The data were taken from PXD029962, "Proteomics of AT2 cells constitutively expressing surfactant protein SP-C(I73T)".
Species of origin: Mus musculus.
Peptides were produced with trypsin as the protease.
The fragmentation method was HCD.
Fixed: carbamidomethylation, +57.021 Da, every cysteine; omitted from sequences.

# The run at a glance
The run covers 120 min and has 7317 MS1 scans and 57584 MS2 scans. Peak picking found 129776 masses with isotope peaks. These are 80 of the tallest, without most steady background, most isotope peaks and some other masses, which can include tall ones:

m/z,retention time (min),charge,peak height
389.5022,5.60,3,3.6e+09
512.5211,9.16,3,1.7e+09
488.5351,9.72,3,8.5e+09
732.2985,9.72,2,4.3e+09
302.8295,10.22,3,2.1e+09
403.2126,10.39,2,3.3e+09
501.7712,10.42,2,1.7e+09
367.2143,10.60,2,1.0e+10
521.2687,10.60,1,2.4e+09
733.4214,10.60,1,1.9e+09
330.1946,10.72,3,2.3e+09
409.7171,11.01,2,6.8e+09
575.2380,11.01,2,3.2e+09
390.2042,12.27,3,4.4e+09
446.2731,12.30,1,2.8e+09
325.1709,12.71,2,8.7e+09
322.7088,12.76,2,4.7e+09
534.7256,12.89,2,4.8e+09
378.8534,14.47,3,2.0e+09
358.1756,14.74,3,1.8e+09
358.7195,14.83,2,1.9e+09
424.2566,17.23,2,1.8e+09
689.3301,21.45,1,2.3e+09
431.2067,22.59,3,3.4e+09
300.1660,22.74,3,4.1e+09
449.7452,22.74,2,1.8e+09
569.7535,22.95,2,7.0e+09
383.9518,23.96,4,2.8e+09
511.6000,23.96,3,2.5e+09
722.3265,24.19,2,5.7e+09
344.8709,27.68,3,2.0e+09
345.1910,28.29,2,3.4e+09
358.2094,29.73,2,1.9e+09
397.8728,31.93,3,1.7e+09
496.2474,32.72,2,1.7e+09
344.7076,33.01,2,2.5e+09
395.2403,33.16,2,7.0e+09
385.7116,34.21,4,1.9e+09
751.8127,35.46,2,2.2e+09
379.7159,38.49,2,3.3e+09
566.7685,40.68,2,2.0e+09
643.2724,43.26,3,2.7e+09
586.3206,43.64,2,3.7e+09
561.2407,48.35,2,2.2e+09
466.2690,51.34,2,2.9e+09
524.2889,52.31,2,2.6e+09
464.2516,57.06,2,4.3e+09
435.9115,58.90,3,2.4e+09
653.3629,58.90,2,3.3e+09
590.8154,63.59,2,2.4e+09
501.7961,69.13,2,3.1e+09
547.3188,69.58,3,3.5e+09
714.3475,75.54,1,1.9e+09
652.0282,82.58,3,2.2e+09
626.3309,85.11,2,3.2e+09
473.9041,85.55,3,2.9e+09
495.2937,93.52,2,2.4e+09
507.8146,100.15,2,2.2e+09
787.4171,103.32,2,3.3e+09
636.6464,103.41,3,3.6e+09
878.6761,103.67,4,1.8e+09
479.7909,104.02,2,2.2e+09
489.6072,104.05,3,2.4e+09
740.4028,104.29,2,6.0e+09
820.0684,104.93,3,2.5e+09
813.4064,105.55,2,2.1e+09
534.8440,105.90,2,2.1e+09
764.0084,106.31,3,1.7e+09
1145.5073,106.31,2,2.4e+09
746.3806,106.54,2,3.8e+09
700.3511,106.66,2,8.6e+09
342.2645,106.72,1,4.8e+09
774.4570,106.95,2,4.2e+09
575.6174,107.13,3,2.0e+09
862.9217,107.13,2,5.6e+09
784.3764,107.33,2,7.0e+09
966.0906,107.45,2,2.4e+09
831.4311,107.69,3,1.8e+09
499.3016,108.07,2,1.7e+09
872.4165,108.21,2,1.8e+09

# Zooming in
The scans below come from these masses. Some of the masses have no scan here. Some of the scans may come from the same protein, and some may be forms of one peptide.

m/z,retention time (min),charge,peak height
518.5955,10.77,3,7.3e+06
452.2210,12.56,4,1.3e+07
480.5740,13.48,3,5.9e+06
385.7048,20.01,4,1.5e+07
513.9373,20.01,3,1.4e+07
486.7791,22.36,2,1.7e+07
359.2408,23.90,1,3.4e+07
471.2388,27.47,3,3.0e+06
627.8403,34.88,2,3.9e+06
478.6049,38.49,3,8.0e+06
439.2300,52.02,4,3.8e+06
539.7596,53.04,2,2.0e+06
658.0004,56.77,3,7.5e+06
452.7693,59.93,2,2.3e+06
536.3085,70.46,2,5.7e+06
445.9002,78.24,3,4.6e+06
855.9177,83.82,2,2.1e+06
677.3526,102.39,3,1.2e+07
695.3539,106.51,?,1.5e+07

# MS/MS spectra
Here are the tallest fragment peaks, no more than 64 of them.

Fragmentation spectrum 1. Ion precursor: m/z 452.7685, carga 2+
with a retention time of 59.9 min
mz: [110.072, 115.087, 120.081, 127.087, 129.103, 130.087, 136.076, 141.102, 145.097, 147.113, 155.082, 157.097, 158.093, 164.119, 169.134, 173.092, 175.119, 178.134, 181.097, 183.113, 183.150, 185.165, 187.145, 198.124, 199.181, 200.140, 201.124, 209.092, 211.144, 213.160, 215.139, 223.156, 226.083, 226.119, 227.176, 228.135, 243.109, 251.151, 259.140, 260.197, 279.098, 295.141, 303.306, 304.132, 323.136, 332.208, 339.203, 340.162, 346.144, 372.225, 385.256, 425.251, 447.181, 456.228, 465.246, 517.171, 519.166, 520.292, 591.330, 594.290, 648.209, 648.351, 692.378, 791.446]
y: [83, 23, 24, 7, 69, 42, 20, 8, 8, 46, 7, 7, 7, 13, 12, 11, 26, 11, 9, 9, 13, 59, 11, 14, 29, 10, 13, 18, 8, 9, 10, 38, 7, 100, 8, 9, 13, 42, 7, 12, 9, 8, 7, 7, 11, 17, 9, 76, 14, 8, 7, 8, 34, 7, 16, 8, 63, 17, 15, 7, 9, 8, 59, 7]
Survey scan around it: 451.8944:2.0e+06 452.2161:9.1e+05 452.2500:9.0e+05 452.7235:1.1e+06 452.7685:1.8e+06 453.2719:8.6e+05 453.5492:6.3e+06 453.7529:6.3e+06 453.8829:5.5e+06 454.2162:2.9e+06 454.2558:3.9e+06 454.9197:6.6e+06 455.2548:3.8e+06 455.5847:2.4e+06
Peak assignments:
175.12: y1
520.29: y4
591.33: y5
692.38: y6
791.45: y7
213.16: b2
158.09: y1-NH3
259.14: y2-NH3
372.23: y3-NH3
185.17: a2
Candidates:
- LVTAMLTR | 99%
Source protein: Neuroblastoma amplified sequence (Nbas, E9Q411)

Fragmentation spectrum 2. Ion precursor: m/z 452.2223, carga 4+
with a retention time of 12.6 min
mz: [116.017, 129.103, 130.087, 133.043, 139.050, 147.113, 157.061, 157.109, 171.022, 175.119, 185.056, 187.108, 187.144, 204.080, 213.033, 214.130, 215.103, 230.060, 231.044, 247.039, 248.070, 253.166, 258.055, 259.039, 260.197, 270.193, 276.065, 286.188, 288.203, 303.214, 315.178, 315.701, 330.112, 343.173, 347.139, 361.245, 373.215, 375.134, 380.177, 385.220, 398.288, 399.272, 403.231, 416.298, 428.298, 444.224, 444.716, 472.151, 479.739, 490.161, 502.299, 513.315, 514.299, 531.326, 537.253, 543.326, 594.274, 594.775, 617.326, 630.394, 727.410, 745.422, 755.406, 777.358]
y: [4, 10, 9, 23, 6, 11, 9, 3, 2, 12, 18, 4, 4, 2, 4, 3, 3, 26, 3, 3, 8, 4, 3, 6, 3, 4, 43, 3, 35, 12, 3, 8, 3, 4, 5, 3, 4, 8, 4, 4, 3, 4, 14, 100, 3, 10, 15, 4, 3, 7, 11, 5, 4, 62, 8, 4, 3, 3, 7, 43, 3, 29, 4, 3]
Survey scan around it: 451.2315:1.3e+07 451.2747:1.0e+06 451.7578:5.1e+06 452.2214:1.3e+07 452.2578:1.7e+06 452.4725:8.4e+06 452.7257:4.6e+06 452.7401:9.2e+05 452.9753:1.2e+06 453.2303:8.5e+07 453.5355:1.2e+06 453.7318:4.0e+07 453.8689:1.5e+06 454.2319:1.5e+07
Peak assignments: no assignments
Candidates: no peptide assigned

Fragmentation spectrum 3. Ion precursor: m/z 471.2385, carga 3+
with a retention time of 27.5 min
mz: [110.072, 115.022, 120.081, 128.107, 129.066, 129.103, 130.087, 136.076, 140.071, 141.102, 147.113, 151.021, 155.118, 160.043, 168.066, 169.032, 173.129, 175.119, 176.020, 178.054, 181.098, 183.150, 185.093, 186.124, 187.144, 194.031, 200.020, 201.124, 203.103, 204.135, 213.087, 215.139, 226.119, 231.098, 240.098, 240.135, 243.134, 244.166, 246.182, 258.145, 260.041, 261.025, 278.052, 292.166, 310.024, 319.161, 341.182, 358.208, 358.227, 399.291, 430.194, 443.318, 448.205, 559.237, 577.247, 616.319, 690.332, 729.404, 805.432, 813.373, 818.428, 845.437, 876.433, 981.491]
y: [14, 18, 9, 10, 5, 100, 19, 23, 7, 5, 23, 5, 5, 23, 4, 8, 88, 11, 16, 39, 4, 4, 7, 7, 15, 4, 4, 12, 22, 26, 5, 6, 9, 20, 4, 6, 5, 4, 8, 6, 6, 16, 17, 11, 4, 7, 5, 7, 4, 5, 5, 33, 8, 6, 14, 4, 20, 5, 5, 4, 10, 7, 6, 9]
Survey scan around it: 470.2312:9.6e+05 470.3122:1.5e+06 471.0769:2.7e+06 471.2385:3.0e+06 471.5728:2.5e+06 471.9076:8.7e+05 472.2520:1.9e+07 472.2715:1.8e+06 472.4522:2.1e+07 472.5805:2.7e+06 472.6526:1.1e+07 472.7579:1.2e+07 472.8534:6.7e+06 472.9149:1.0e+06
Peak assignments:
147.11: y1
204.14: y2
319.16: y3
448.21: y4
577.25: y5
690.33: y6
818.43: y7
981.49: y8
201.12: b2
129.10: y1-H2O
130.09: y1-NH3
186.12: y2-H2O
430.19: y4-H2O
559.24: y5-H2O
173.13: a2
136.08: immonium Y
Candidates:
- TVTEYKIEEDGK | 99%
Source protein: Eukaryotic translation initiation factor 3 subunit G (Eif3g, Q9Z1D1)

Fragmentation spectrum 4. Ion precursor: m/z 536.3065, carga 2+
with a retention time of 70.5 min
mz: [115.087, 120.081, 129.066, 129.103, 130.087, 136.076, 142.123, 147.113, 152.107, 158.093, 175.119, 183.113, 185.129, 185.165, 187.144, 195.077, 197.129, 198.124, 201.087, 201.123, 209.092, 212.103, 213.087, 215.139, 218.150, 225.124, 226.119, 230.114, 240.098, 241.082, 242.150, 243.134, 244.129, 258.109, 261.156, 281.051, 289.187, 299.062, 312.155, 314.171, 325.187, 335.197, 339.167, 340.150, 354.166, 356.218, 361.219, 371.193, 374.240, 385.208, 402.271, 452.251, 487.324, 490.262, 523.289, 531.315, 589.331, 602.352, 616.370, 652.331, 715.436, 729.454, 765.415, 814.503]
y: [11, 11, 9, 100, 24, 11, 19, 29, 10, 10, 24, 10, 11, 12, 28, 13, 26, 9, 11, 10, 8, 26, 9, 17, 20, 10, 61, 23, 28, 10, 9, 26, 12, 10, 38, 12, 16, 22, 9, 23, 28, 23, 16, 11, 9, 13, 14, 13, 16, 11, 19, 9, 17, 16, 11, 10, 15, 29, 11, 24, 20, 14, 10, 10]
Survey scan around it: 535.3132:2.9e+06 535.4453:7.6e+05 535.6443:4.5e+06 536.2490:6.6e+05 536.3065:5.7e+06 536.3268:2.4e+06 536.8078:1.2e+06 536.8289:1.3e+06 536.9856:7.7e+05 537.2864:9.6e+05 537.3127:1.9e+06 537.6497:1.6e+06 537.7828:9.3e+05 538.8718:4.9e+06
Peak assignments:
147.11: y1
218.15: y2
289.19: y3
402.27: y4
531.32: y5
602.35: y6
715.44: y7
814.50: y8
258.11: b2
129.10: y1-H2O
130.09: y1-NH3
201.12: y2-NH3
240.10: b2-H2O
241.08: b2-NH3
339.17: b3-H2O
340.15: b3-NH3
452.25: b4-H2O
523.29: b5-H2O
652.33: b6-H2O
765.42: b7-H2O
230.11: a2
314.17: int LAE
385.21: int AELA
Candidates:
- QEVLAELAAK | 99%
Source protein: Alanine aminotransferase 1 (Gpt, Q8QZR5)

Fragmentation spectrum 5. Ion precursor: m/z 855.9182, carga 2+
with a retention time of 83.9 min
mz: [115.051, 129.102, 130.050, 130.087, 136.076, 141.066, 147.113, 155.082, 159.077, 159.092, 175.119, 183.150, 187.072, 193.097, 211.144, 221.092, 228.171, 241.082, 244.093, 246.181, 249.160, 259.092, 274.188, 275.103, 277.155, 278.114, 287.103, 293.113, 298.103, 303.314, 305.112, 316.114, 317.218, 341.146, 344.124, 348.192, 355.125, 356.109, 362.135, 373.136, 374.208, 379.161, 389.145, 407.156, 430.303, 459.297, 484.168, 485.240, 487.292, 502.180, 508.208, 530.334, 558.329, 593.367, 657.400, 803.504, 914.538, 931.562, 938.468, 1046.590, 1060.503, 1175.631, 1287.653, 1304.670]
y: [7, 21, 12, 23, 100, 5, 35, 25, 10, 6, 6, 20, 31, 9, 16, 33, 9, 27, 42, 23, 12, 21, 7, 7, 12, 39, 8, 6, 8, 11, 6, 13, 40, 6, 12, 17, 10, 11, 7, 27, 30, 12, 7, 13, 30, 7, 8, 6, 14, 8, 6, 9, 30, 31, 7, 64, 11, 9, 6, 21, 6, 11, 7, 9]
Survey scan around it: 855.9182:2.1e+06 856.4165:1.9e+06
Peak assignments:
147.11: y1
246.18: y2
317.22: y3
430.30: y4
593.37: y5
803.50: y7
931.56: y8
1046.59: y9
1175.63: y10
1304.67: y11
221.09: b2
278.11: b3
407.16: b4
129.10: y1-H2O
130.09: y1-NH3
228.17: y2-H2O
914.54: y8-NH3
1287.65: y11-NH3
389.15: b4-H2O
193.10: a2
379.16: a4
115.05: int GG
159.08: int GE-CO
183.15: int PI-CO
187.07: int GE
211.14: int PI
241.08: int EE-H2O
244.09: int DQ
249.16: int IY-CO
259.09: int EE
277.16: int IY
298.10: int GEE-H2O
316.11: int GEE
341.15: int DQP
348.19: int YLA
355.13: int EDQ-H2O
373.14: int EDQ
374.21: int PIY
487.29: int PIYL
502.18: int EEDQ
558.33: int PIYLA
657.40: int PIYLAV
136.08: immonium Y
Candidates:
- YGGEEEDQPIYLAVK | 99%
Source protein: Neudesin (Nenf, Q9CQ45)

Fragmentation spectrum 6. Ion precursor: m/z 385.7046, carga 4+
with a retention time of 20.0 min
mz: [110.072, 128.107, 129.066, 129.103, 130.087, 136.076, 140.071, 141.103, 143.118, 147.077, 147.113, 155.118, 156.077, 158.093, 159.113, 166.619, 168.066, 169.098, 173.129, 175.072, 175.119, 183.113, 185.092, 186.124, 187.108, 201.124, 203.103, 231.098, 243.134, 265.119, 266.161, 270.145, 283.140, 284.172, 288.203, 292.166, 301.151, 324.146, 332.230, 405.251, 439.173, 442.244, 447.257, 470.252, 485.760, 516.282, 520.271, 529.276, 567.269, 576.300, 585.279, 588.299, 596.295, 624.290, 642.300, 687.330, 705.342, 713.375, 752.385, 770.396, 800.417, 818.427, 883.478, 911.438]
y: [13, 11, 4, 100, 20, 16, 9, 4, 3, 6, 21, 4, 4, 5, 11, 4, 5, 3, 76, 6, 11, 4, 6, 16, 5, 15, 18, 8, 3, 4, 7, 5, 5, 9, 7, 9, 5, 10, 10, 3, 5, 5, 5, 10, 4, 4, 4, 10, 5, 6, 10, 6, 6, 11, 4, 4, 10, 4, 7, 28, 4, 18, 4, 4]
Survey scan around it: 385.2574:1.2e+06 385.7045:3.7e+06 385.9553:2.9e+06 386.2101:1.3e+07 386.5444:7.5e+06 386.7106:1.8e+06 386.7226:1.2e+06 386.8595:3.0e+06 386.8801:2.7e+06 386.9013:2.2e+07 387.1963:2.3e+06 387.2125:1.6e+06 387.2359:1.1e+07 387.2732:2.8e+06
Compared with scan 3, this peptide measures about 128.10 Da heavier. The peaks in common include that scan's b2 and y1. Moved by the same mass: that scan's y2 to 332.23 (y3 here), y3 to 447.26 (y4 here), y4 to 576.30 (y5 here), y5 to 705.34 (y6 here), y6 to 818.43 (y7 here).
Peak assignments:
147.11: y1
332.23: y3
166.62: y3++
447.26: y4
576.30: y5
705.34: y6
818.43: y7
201.12: b2
129.10: y1-H2O
130.09: y1-NH3
687.33: y6-H2O
800.42: y7-H2O
183.11: b2-H2O
624.29: b11-H2O++
173.13: a2
301.15: int DGK
405.25: int YKI
136.08: immonium Y
Candidates:
- TVTEYKIEEDGKK | 99%
Source protein: Eukaryotic translation initiation factor 3 subunit G (Eif3g, Q9Z1D1)
Probable co-eluting peptide: VSSLGKDWHK (3+, m/z 386.21): b2 187.11, y2 284.17, y3 470.25, y4 585.28, y5 713.38, y6 770.40, y7 883.48

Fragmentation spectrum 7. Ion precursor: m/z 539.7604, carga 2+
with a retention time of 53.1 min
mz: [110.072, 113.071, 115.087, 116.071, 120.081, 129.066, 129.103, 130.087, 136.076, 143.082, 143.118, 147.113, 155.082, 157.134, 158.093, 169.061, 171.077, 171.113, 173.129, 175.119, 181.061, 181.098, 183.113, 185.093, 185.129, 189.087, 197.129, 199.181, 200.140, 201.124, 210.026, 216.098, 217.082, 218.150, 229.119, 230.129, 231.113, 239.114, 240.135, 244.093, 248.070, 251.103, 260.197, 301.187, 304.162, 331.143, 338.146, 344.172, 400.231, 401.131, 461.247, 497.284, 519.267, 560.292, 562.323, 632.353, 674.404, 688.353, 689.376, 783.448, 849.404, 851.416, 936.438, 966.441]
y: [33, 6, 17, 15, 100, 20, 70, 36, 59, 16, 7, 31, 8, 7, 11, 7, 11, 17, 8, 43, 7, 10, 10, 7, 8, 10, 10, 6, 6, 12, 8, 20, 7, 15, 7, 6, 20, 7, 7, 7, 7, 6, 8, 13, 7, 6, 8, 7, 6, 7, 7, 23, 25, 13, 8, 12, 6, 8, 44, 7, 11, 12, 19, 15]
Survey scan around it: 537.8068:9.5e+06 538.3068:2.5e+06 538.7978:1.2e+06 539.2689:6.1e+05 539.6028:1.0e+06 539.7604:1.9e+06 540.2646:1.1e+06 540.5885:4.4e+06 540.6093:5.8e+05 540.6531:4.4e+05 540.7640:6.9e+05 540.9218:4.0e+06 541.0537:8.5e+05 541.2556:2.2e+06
Peak assignments:
175.12: y1
519.27: y4
632.35: y5
689.38: y6
849.40: y7
936.44: y8
143.08: b2
158.09: y1-NH3
344.17: y2-NH3
115.09: a2
331.14: int CGL
Candidates:
- AASCGLSAWR | 99%
Source protein: Neuroblastoma amplified sequence (Nbas, E9Q411)

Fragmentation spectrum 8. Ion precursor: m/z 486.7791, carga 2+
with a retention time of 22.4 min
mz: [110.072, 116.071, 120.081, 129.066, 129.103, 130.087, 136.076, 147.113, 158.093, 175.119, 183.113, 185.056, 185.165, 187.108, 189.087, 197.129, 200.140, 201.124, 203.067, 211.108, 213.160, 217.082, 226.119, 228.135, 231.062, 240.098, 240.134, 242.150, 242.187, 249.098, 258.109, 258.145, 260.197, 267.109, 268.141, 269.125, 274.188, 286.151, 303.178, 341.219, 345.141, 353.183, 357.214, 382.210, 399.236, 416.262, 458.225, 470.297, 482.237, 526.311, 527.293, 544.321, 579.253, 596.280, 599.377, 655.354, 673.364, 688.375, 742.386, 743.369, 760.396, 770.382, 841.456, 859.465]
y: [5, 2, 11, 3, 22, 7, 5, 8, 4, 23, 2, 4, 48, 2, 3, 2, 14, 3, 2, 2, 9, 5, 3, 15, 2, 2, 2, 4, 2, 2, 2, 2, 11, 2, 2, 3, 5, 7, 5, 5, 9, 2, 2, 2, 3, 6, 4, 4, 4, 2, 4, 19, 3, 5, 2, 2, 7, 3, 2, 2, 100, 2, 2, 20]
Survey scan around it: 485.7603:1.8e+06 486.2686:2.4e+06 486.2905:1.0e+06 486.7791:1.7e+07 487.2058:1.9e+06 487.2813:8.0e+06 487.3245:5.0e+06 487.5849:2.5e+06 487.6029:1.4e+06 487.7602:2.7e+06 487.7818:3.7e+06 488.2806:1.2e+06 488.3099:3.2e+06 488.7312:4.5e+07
Peak assignments:
175.12: y1
303.18: y2
416.26: y3
544.32: y4
673.36: y5
760.40: y6
859.47: y7
213.16: b2
158.09: y1-NH3
286.15: y2-NH3
399.24: y3-NH3
526.31: y4-H2O
527.29: y4-NH3
655.35: y5-H2O
742.39: y6-H2O
743.37: y6-NH3
841.46: y7-H2O
185.17: a2
187.11: int VS
189.09: int SE-CO
217.08: int SE
240.10: int EQ-H2O
242.15: int QL
258.11: int EQ
345.14: int SEQ
458.23: int SEQL
Candidates:
- IVSEQLQR | 99%
Source protein: Centrosomal protein of 135 kDa (Cep135, Q6P5D4)

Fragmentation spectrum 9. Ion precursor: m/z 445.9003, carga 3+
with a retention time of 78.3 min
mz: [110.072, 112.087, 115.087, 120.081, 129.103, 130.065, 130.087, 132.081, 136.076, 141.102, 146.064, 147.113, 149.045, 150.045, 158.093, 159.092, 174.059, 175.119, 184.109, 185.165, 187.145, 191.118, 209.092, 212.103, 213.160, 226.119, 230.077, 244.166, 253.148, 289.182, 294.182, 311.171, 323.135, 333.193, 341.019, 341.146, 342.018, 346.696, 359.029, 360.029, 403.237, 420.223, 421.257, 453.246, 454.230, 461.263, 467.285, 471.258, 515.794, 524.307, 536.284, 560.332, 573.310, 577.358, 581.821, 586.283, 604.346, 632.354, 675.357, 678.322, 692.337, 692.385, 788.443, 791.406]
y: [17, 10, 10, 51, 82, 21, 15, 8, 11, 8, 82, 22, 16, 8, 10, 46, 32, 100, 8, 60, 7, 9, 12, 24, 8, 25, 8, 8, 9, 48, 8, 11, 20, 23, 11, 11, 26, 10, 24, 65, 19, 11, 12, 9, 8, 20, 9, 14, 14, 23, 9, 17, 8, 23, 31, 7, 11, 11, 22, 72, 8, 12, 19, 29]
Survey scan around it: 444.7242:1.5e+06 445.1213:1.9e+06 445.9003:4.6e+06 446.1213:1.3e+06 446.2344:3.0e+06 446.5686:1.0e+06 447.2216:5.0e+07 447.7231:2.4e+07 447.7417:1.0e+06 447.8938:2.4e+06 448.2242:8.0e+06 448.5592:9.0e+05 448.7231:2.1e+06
Peak assignments:
175.12: y1
577.36: y4
289.18: y4++
692.39: y5
346.70: y5++
403.24: y6++
467.29: y7++
524.31: y8++
581.82: y9++
174.06: b1
158.09: y1-NH3
461.26: y3-NH3
560.33: y4-NH3
675.36: y5-NH3
788.44: y6-NH3
515.79: y8-NH3++
573.31: y9-NH3++
146.06: a1
471.26: int DNKL
112.09: immonium R-NH3
120.08: immonium F
Candidates:
- [Acetyl]-MDNKLDVFRR | 99%
Source protein: Sulfotransferase 1 family member D1 (Sult1d1, Q3UZZ6)

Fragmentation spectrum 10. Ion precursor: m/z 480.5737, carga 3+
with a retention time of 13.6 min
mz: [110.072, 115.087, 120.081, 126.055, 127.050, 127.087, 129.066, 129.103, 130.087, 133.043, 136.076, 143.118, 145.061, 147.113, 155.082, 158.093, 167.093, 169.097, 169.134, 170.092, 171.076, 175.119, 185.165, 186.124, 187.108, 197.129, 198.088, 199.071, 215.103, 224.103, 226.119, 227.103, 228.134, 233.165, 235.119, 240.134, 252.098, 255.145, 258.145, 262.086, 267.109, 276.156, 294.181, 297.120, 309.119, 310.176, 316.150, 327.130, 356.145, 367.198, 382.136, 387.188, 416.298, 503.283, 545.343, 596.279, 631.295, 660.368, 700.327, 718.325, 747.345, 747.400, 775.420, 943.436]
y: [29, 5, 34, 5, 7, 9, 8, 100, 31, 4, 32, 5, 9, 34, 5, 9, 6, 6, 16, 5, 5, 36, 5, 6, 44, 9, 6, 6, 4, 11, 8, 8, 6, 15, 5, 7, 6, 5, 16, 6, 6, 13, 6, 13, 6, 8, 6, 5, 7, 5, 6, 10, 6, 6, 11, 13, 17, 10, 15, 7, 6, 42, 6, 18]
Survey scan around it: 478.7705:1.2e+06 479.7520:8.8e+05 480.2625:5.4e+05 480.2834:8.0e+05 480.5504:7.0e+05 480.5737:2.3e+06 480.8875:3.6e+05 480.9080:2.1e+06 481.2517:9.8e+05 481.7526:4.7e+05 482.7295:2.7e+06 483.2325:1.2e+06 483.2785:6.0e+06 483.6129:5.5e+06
Peak assignments:
147.11: y1
276.16: y2
631.30: y5
316.15: y5++
718.33: y6
943.44: y8
129.10: y1-H2O
130.09: y1-NH3
258.15: y2-H2O
387.19: y3-H2O
252.10: b3-H2O
240.13: b5-H2O++
145.06: a2
356.15: int PEE
Candidates:
- DGPVKPQSPEEEK | 90%
Source protein: Zinc transporter SLC39A7 (Slc39a7, Q31125)

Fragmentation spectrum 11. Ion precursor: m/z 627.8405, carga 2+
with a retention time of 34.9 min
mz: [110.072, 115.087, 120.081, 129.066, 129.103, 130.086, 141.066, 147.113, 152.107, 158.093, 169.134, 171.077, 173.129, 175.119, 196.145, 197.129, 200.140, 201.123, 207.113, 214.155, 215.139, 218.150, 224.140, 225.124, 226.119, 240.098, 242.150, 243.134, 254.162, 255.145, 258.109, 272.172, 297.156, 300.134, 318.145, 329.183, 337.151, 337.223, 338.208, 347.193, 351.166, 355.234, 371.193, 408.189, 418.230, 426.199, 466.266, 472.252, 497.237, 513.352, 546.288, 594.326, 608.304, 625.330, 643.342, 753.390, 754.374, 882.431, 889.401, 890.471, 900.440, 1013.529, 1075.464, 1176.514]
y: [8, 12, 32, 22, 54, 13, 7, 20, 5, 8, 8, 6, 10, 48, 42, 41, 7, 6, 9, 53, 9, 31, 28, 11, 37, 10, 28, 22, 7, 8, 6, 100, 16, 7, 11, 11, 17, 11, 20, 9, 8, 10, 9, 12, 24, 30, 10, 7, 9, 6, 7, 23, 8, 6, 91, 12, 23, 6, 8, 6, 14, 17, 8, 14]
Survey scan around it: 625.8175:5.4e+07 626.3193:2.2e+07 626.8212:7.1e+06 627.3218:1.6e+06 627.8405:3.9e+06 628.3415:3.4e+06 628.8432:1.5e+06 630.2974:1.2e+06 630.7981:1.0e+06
Peak assignments:
147.11: y1
218.15: y2
347.19: y3
418.23: y4
546.29: y5
643.34: y6
900.44: y8
1013.53: y9
242.15: b2
355.23: b3
129.10: y1-H2O
130.09: y1-NH3
200.14: y2-H2O
201.12: y2-NH3
329.18: y3-H2O
625.33: y6-H2O
753.39: y7-H2O
754.37: y7-NH3
882.43: y8-H2O
224.14: b2-H2O
225.12: b2-NH3
337.22: b3-H2O
338.21: b3-NH3
466.27: b4-H2O
594.33: b5-H2O
890.47: b8-H2O
214.16: a2
215.14: int LE-CO
226.12: int QP
240.10: int EQ-H2O
243.13: int LE
258.11: int EQ
297.16: int PQA
371.19: int LEQ
426.20: int PQAE
497.24: int PQAEA
Candidates:
- QLLEQPQAEAK | 99%
Source protein: Dystrophin (Dmd, P11531)

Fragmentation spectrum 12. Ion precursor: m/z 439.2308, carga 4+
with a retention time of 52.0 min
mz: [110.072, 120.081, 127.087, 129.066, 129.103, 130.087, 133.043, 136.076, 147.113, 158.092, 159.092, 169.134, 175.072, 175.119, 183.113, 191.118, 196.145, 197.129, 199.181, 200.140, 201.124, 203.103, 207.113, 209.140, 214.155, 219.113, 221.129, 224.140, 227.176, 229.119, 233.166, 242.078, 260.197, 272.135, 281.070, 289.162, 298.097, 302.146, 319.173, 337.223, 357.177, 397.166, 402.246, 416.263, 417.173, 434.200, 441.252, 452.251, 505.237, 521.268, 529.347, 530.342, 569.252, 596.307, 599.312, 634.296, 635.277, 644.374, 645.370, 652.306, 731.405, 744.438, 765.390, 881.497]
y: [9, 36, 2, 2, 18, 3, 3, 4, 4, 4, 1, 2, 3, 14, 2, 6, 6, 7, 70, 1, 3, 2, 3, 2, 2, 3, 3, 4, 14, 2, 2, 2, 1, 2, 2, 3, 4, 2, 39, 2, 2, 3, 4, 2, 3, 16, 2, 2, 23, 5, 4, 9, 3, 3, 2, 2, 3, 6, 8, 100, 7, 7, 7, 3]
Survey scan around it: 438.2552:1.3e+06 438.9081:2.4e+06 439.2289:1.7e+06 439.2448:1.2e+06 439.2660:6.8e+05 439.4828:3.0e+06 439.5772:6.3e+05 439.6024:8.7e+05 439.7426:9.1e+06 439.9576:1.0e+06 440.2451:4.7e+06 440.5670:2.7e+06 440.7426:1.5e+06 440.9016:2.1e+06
Peak assignments:
175.12: y1
289.16: y2
402.25: y3
530.34: y4
645.37: y5
744.44: y6
881.50: y7
441.25: y7++
521.27: y8++
599.31: y10++
158.09: y1-NH3
272.14: y2-NH3
224.14: b2-H2O
337.22: b3-H2O
452.25: b4-H2O
596.31: b6-H2O
214.16: a2
110.07: immonium H
133.04: immonium C(cam)
Candidates:
- QLLDSGVCHVDKLNR | 99%
Source protein: KN motif and ankyrin repeat domain-containing protein 2 (Kank2, Q8BX02)

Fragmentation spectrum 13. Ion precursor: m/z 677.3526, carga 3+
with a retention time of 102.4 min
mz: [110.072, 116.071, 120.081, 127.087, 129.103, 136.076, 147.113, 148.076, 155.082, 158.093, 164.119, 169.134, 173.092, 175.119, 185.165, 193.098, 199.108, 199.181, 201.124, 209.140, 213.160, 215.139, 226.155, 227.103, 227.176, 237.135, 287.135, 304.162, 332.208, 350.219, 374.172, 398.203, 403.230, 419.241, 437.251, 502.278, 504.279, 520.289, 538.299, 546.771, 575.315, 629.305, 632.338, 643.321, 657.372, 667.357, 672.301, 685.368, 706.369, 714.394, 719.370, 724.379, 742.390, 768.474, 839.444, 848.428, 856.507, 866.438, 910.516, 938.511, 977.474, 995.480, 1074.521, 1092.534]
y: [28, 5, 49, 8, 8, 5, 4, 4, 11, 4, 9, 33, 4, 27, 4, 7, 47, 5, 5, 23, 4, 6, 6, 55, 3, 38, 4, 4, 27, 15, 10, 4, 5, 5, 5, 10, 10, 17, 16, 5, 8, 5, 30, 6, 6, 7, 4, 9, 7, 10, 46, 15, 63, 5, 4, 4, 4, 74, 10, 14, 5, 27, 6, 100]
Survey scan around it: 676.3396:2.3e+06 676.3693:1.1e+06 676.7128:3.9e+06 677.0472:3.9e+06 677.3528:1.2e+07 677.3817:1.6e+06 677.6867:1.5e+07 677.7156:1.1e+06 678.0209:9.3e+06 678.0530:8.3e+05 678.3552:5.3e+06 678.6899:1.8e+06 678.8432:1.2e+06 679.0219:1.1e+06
Peak assignments:
175.12: y1
304.16: y2
403.23: y3
504.28: y4
575.32: y5
632.34: y6
719.37: y7
866.44: y8
995.48: y9
1092.53: y10
546.77: y10++
237.14: b2
350.22: b3
437.25: b4
538.30: b5
685.37: b6
742.39: b7
839.44: b8
938.51: b9
158.09: y1-NH3
287.14: y2-NH3
848.43: y8-H2O
977.47: y9-H2O
1074.52: y10-H2O
332.21: b3-H2O
419.24: b4-H2O
520.29: b5-H2O
667.36: b6-H2O
724.38: b7-H2O
209.14: a2
657.37: a6
714.39: a7
910.52: a9
127.09: int GP-CO
155.08: int GP
173.09: int AT
185.17: int VL-CO
199.11: int PE-CO
201.12: int LS
213.16: int VL
227.10: int PE
374.17: int PEF
110.07: immonium H
120.08: immonium F
Candidates:
- HVLSTFGPVPEFSGATVER | 99%
Source protein: Lambda-crystallin homolog (Cryl1, Q99KP3)

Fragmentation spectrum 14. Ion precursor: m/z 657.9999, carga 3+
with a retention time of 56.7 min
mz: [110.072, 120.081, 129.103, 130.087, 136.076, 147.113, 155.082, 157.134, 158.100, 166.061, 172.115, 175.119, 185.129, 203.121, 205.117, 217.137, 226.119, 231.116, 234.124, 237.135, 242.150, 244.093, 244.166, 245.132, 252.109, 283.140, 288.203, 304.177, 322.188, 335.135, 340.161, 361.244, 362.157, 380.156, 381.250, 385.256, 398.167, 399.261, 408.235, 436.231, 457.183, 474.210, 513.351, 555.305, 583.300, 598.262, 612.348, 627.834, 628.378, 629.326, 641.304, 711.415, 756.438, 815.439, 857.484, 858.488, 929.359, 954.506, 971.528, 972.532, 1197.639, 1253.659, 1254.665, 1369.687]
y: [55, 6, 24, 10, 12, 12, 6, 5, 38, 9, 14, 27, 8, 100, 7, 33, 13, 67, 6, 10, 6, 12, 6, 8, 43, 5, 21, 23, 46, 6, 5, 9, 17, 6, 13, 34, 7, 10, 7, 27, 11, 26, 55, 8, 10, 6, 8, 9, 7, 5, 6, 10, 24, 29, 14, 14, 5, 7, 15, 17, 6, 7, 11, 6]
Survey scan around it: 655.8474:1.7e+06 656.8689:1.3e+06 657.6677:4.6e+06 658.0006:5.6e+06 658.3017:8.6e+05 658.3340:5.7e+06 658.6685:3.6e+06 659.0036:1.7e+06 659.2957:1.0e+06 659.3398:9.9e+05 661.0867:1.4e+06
Peak assignments:
175.12: y1
288.20: y2
385.26: y3
513.35: y4
628.38: y5
756.44: y7
857.48: y8
971.53: y9
1253.66: y12
231.12: b2
362.16: b3
954.51: y9-NH3
203.12: a2
244.09: int GAD
283.14: int GPQ
340.16: int PQN
398.17: int QDGP
858.49: y8 iso1
972.53: y9 iso1
1254.67: y12 iso1
Candidates:
- MVMIQDGPQNTGADKPLR with an M+1 precursor | 85%
Source protein: Far upstream element-binding protein 1 (Fubp1, Q91WJ8)

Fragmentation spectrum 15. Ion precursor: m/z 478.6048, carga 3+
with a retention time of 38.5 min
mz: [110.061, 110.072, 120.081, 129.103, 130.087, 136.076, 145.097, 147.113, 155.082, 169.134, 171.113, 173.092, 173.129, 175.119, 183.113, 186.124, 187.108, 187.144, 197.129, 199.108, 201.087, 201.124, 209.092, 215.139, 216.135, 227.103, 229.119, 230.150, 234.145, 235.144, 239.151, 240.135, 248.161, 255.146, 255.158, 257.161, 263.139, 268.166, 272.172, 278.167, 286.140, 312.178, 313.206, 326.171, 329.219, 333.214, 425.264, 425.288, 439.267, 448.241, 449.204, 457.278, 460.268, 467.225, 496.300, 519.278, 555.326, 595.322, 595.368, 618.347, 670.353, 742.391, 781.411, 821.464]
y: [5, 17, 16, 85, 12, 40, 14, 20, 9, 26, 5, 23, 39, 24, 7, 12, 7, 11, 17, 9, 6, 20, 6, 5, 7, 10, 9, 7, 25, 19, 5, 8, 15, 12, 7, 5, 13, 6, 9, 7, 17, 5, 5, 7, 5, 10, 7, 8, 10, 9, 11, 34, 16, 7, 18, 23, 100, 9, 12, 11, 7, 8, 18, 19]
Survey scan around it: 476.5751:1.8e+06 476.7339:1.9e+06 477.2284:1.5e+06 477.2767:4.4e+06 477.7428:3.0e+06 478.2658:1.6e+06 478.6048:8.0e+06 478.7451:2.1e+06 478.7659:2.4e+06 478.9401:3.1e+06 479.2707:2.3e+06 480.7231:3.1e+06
Peak assignments:
147.11: y1
234.15: y2
333.21: y3
448.24: y4
519.28: y5
618.35: y6
781.41: y7
201.12: b2
329.22: b3
457.28: b4
129.10: y1-H2O
130.09: y1-NH3
216.14: y2-H2O
183.11: b2-H2O
439.27: b4-H2O
173.13: a2
286.14: int VAD
449.20: int YVAD
136.08: immonium Y
Candidates:
- TVKQPVYVADVSK | 99%
Source protein: NADH dehydrogenase [ubiquinone] 1 alpha subcomplex subunit 9, mitochondrial (Ndufa9, Q9DC69)

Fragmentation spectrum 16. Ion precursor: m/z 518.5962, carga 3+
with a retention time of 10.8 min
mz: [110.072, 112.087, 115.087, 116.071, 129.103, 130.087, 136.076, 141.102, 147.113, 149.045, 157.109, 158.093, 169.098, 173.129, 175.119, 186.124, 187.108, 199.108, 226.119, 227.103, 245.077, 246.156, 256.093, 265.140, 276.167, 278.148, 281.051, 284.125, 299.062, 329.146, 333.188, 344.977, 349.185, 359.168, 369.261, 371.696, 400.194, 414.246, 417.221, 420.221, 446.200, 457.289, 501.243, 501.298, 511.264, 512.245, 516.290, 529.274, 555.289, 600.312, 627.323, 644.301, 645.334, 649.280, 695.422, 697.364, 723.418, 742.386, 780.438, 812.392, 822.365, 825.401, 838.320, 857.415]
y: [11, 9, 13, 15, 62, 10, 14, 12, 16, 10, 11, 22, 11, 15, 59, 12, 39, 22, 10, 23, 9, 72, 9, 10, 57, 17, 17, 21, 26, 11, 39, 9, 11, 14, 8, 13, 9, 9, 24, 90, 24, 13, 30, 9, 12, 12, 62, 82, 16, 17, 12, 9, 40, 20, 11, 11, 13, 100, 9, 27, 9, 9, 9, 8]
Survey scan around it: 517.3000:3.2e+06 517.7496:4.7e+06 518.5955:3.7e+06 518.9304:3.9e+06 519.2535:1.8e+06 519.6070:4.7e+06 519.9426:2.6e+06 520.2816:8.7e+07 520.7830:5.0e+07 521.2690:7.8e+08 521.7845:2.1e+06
Peak assignments:
175.12: y1
417.22: y3
516.29: y4
645.33: y5
742.39: y6
371.70: y6++
857.42: y7
414.25: b3
529.27: b4
265.14: b4++
697.36: b6
349.19: b6++
812.39: b7
157.11: y1-H2O
158.09: y1-NH3
400.19: y3-NH3
627.32: y5-H2O
511.26: b4-H2O
512.25: b4-NH3
284.13: int DPA
112.09: immonium R-NH3
Candidates:
- RKEDPADPEVNQR | 99%
Source protein: KN motif and ankyrin repeat domain-containing protein 2 (Kank2, Q8BX02)

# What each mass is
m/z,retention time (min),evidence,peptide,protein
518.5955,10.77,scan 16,RKEDPADPEVNQR,Kank2
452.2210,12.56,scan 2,unlabelled,-
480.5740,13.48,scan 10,DGPVKPQSPEEEK,Slc39a7
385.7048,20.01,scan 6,TVTEYKIEEDGKK,Eif3g
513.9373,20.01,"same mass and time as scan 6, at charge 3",TVTEYKIEEDGKK,Eif3g
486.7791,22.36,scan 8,IVSEQLQR,Cep135
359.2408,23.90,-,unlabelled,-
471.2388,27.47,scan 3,TVTEYKIEEDGK,Eif3g
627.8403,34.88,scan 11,QLLEQPQAEAK,Dmd
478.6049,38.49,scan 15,TVKQPVYVADVSK,Ndufa9
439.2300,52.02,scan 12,QLLDSGVCHVDKLNR,Kank2
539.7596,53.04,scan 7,AASCGLSAWR,Nbas
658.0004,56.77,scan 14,MVMIQDGPQNTGADKPLR with an M+1 precursor,Fubp1
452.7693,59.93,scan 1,LVTAMLTR,Nbas
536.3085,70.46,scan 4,QEVLAELAAK,Gpt
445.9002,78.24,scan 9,[Acetyl]-MDNKLDVFRR,Sult1d1
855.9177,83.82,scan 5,YGGEEEDQPIYLAVK,Nenf
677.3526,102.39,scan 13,HVLSTFGPVPEFSGATVER,Cryl1
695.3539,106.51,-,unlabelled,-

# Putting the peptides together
- Scans 1 and 7: 2 peptides of Neuroblastoma amplified sequence (Nbas, E9Q411). These scans cover residues 265-274 and 2185-2192 of its 2356 residues.
- Scans 3 and 6: 2 peptides of Eukaryotic translation initiation factor 3 subunit G (Eif3g, Q9Z1D1). These scans cover residues 66-78 of its 320 residues.
- Scans 12 and 16: 2 peptides of KN motif and ankyrin repeat domain-containing protein 2 (Kank2, Q8BX02). These scans cover residues 478-490 and 677-691 of its 843 residues.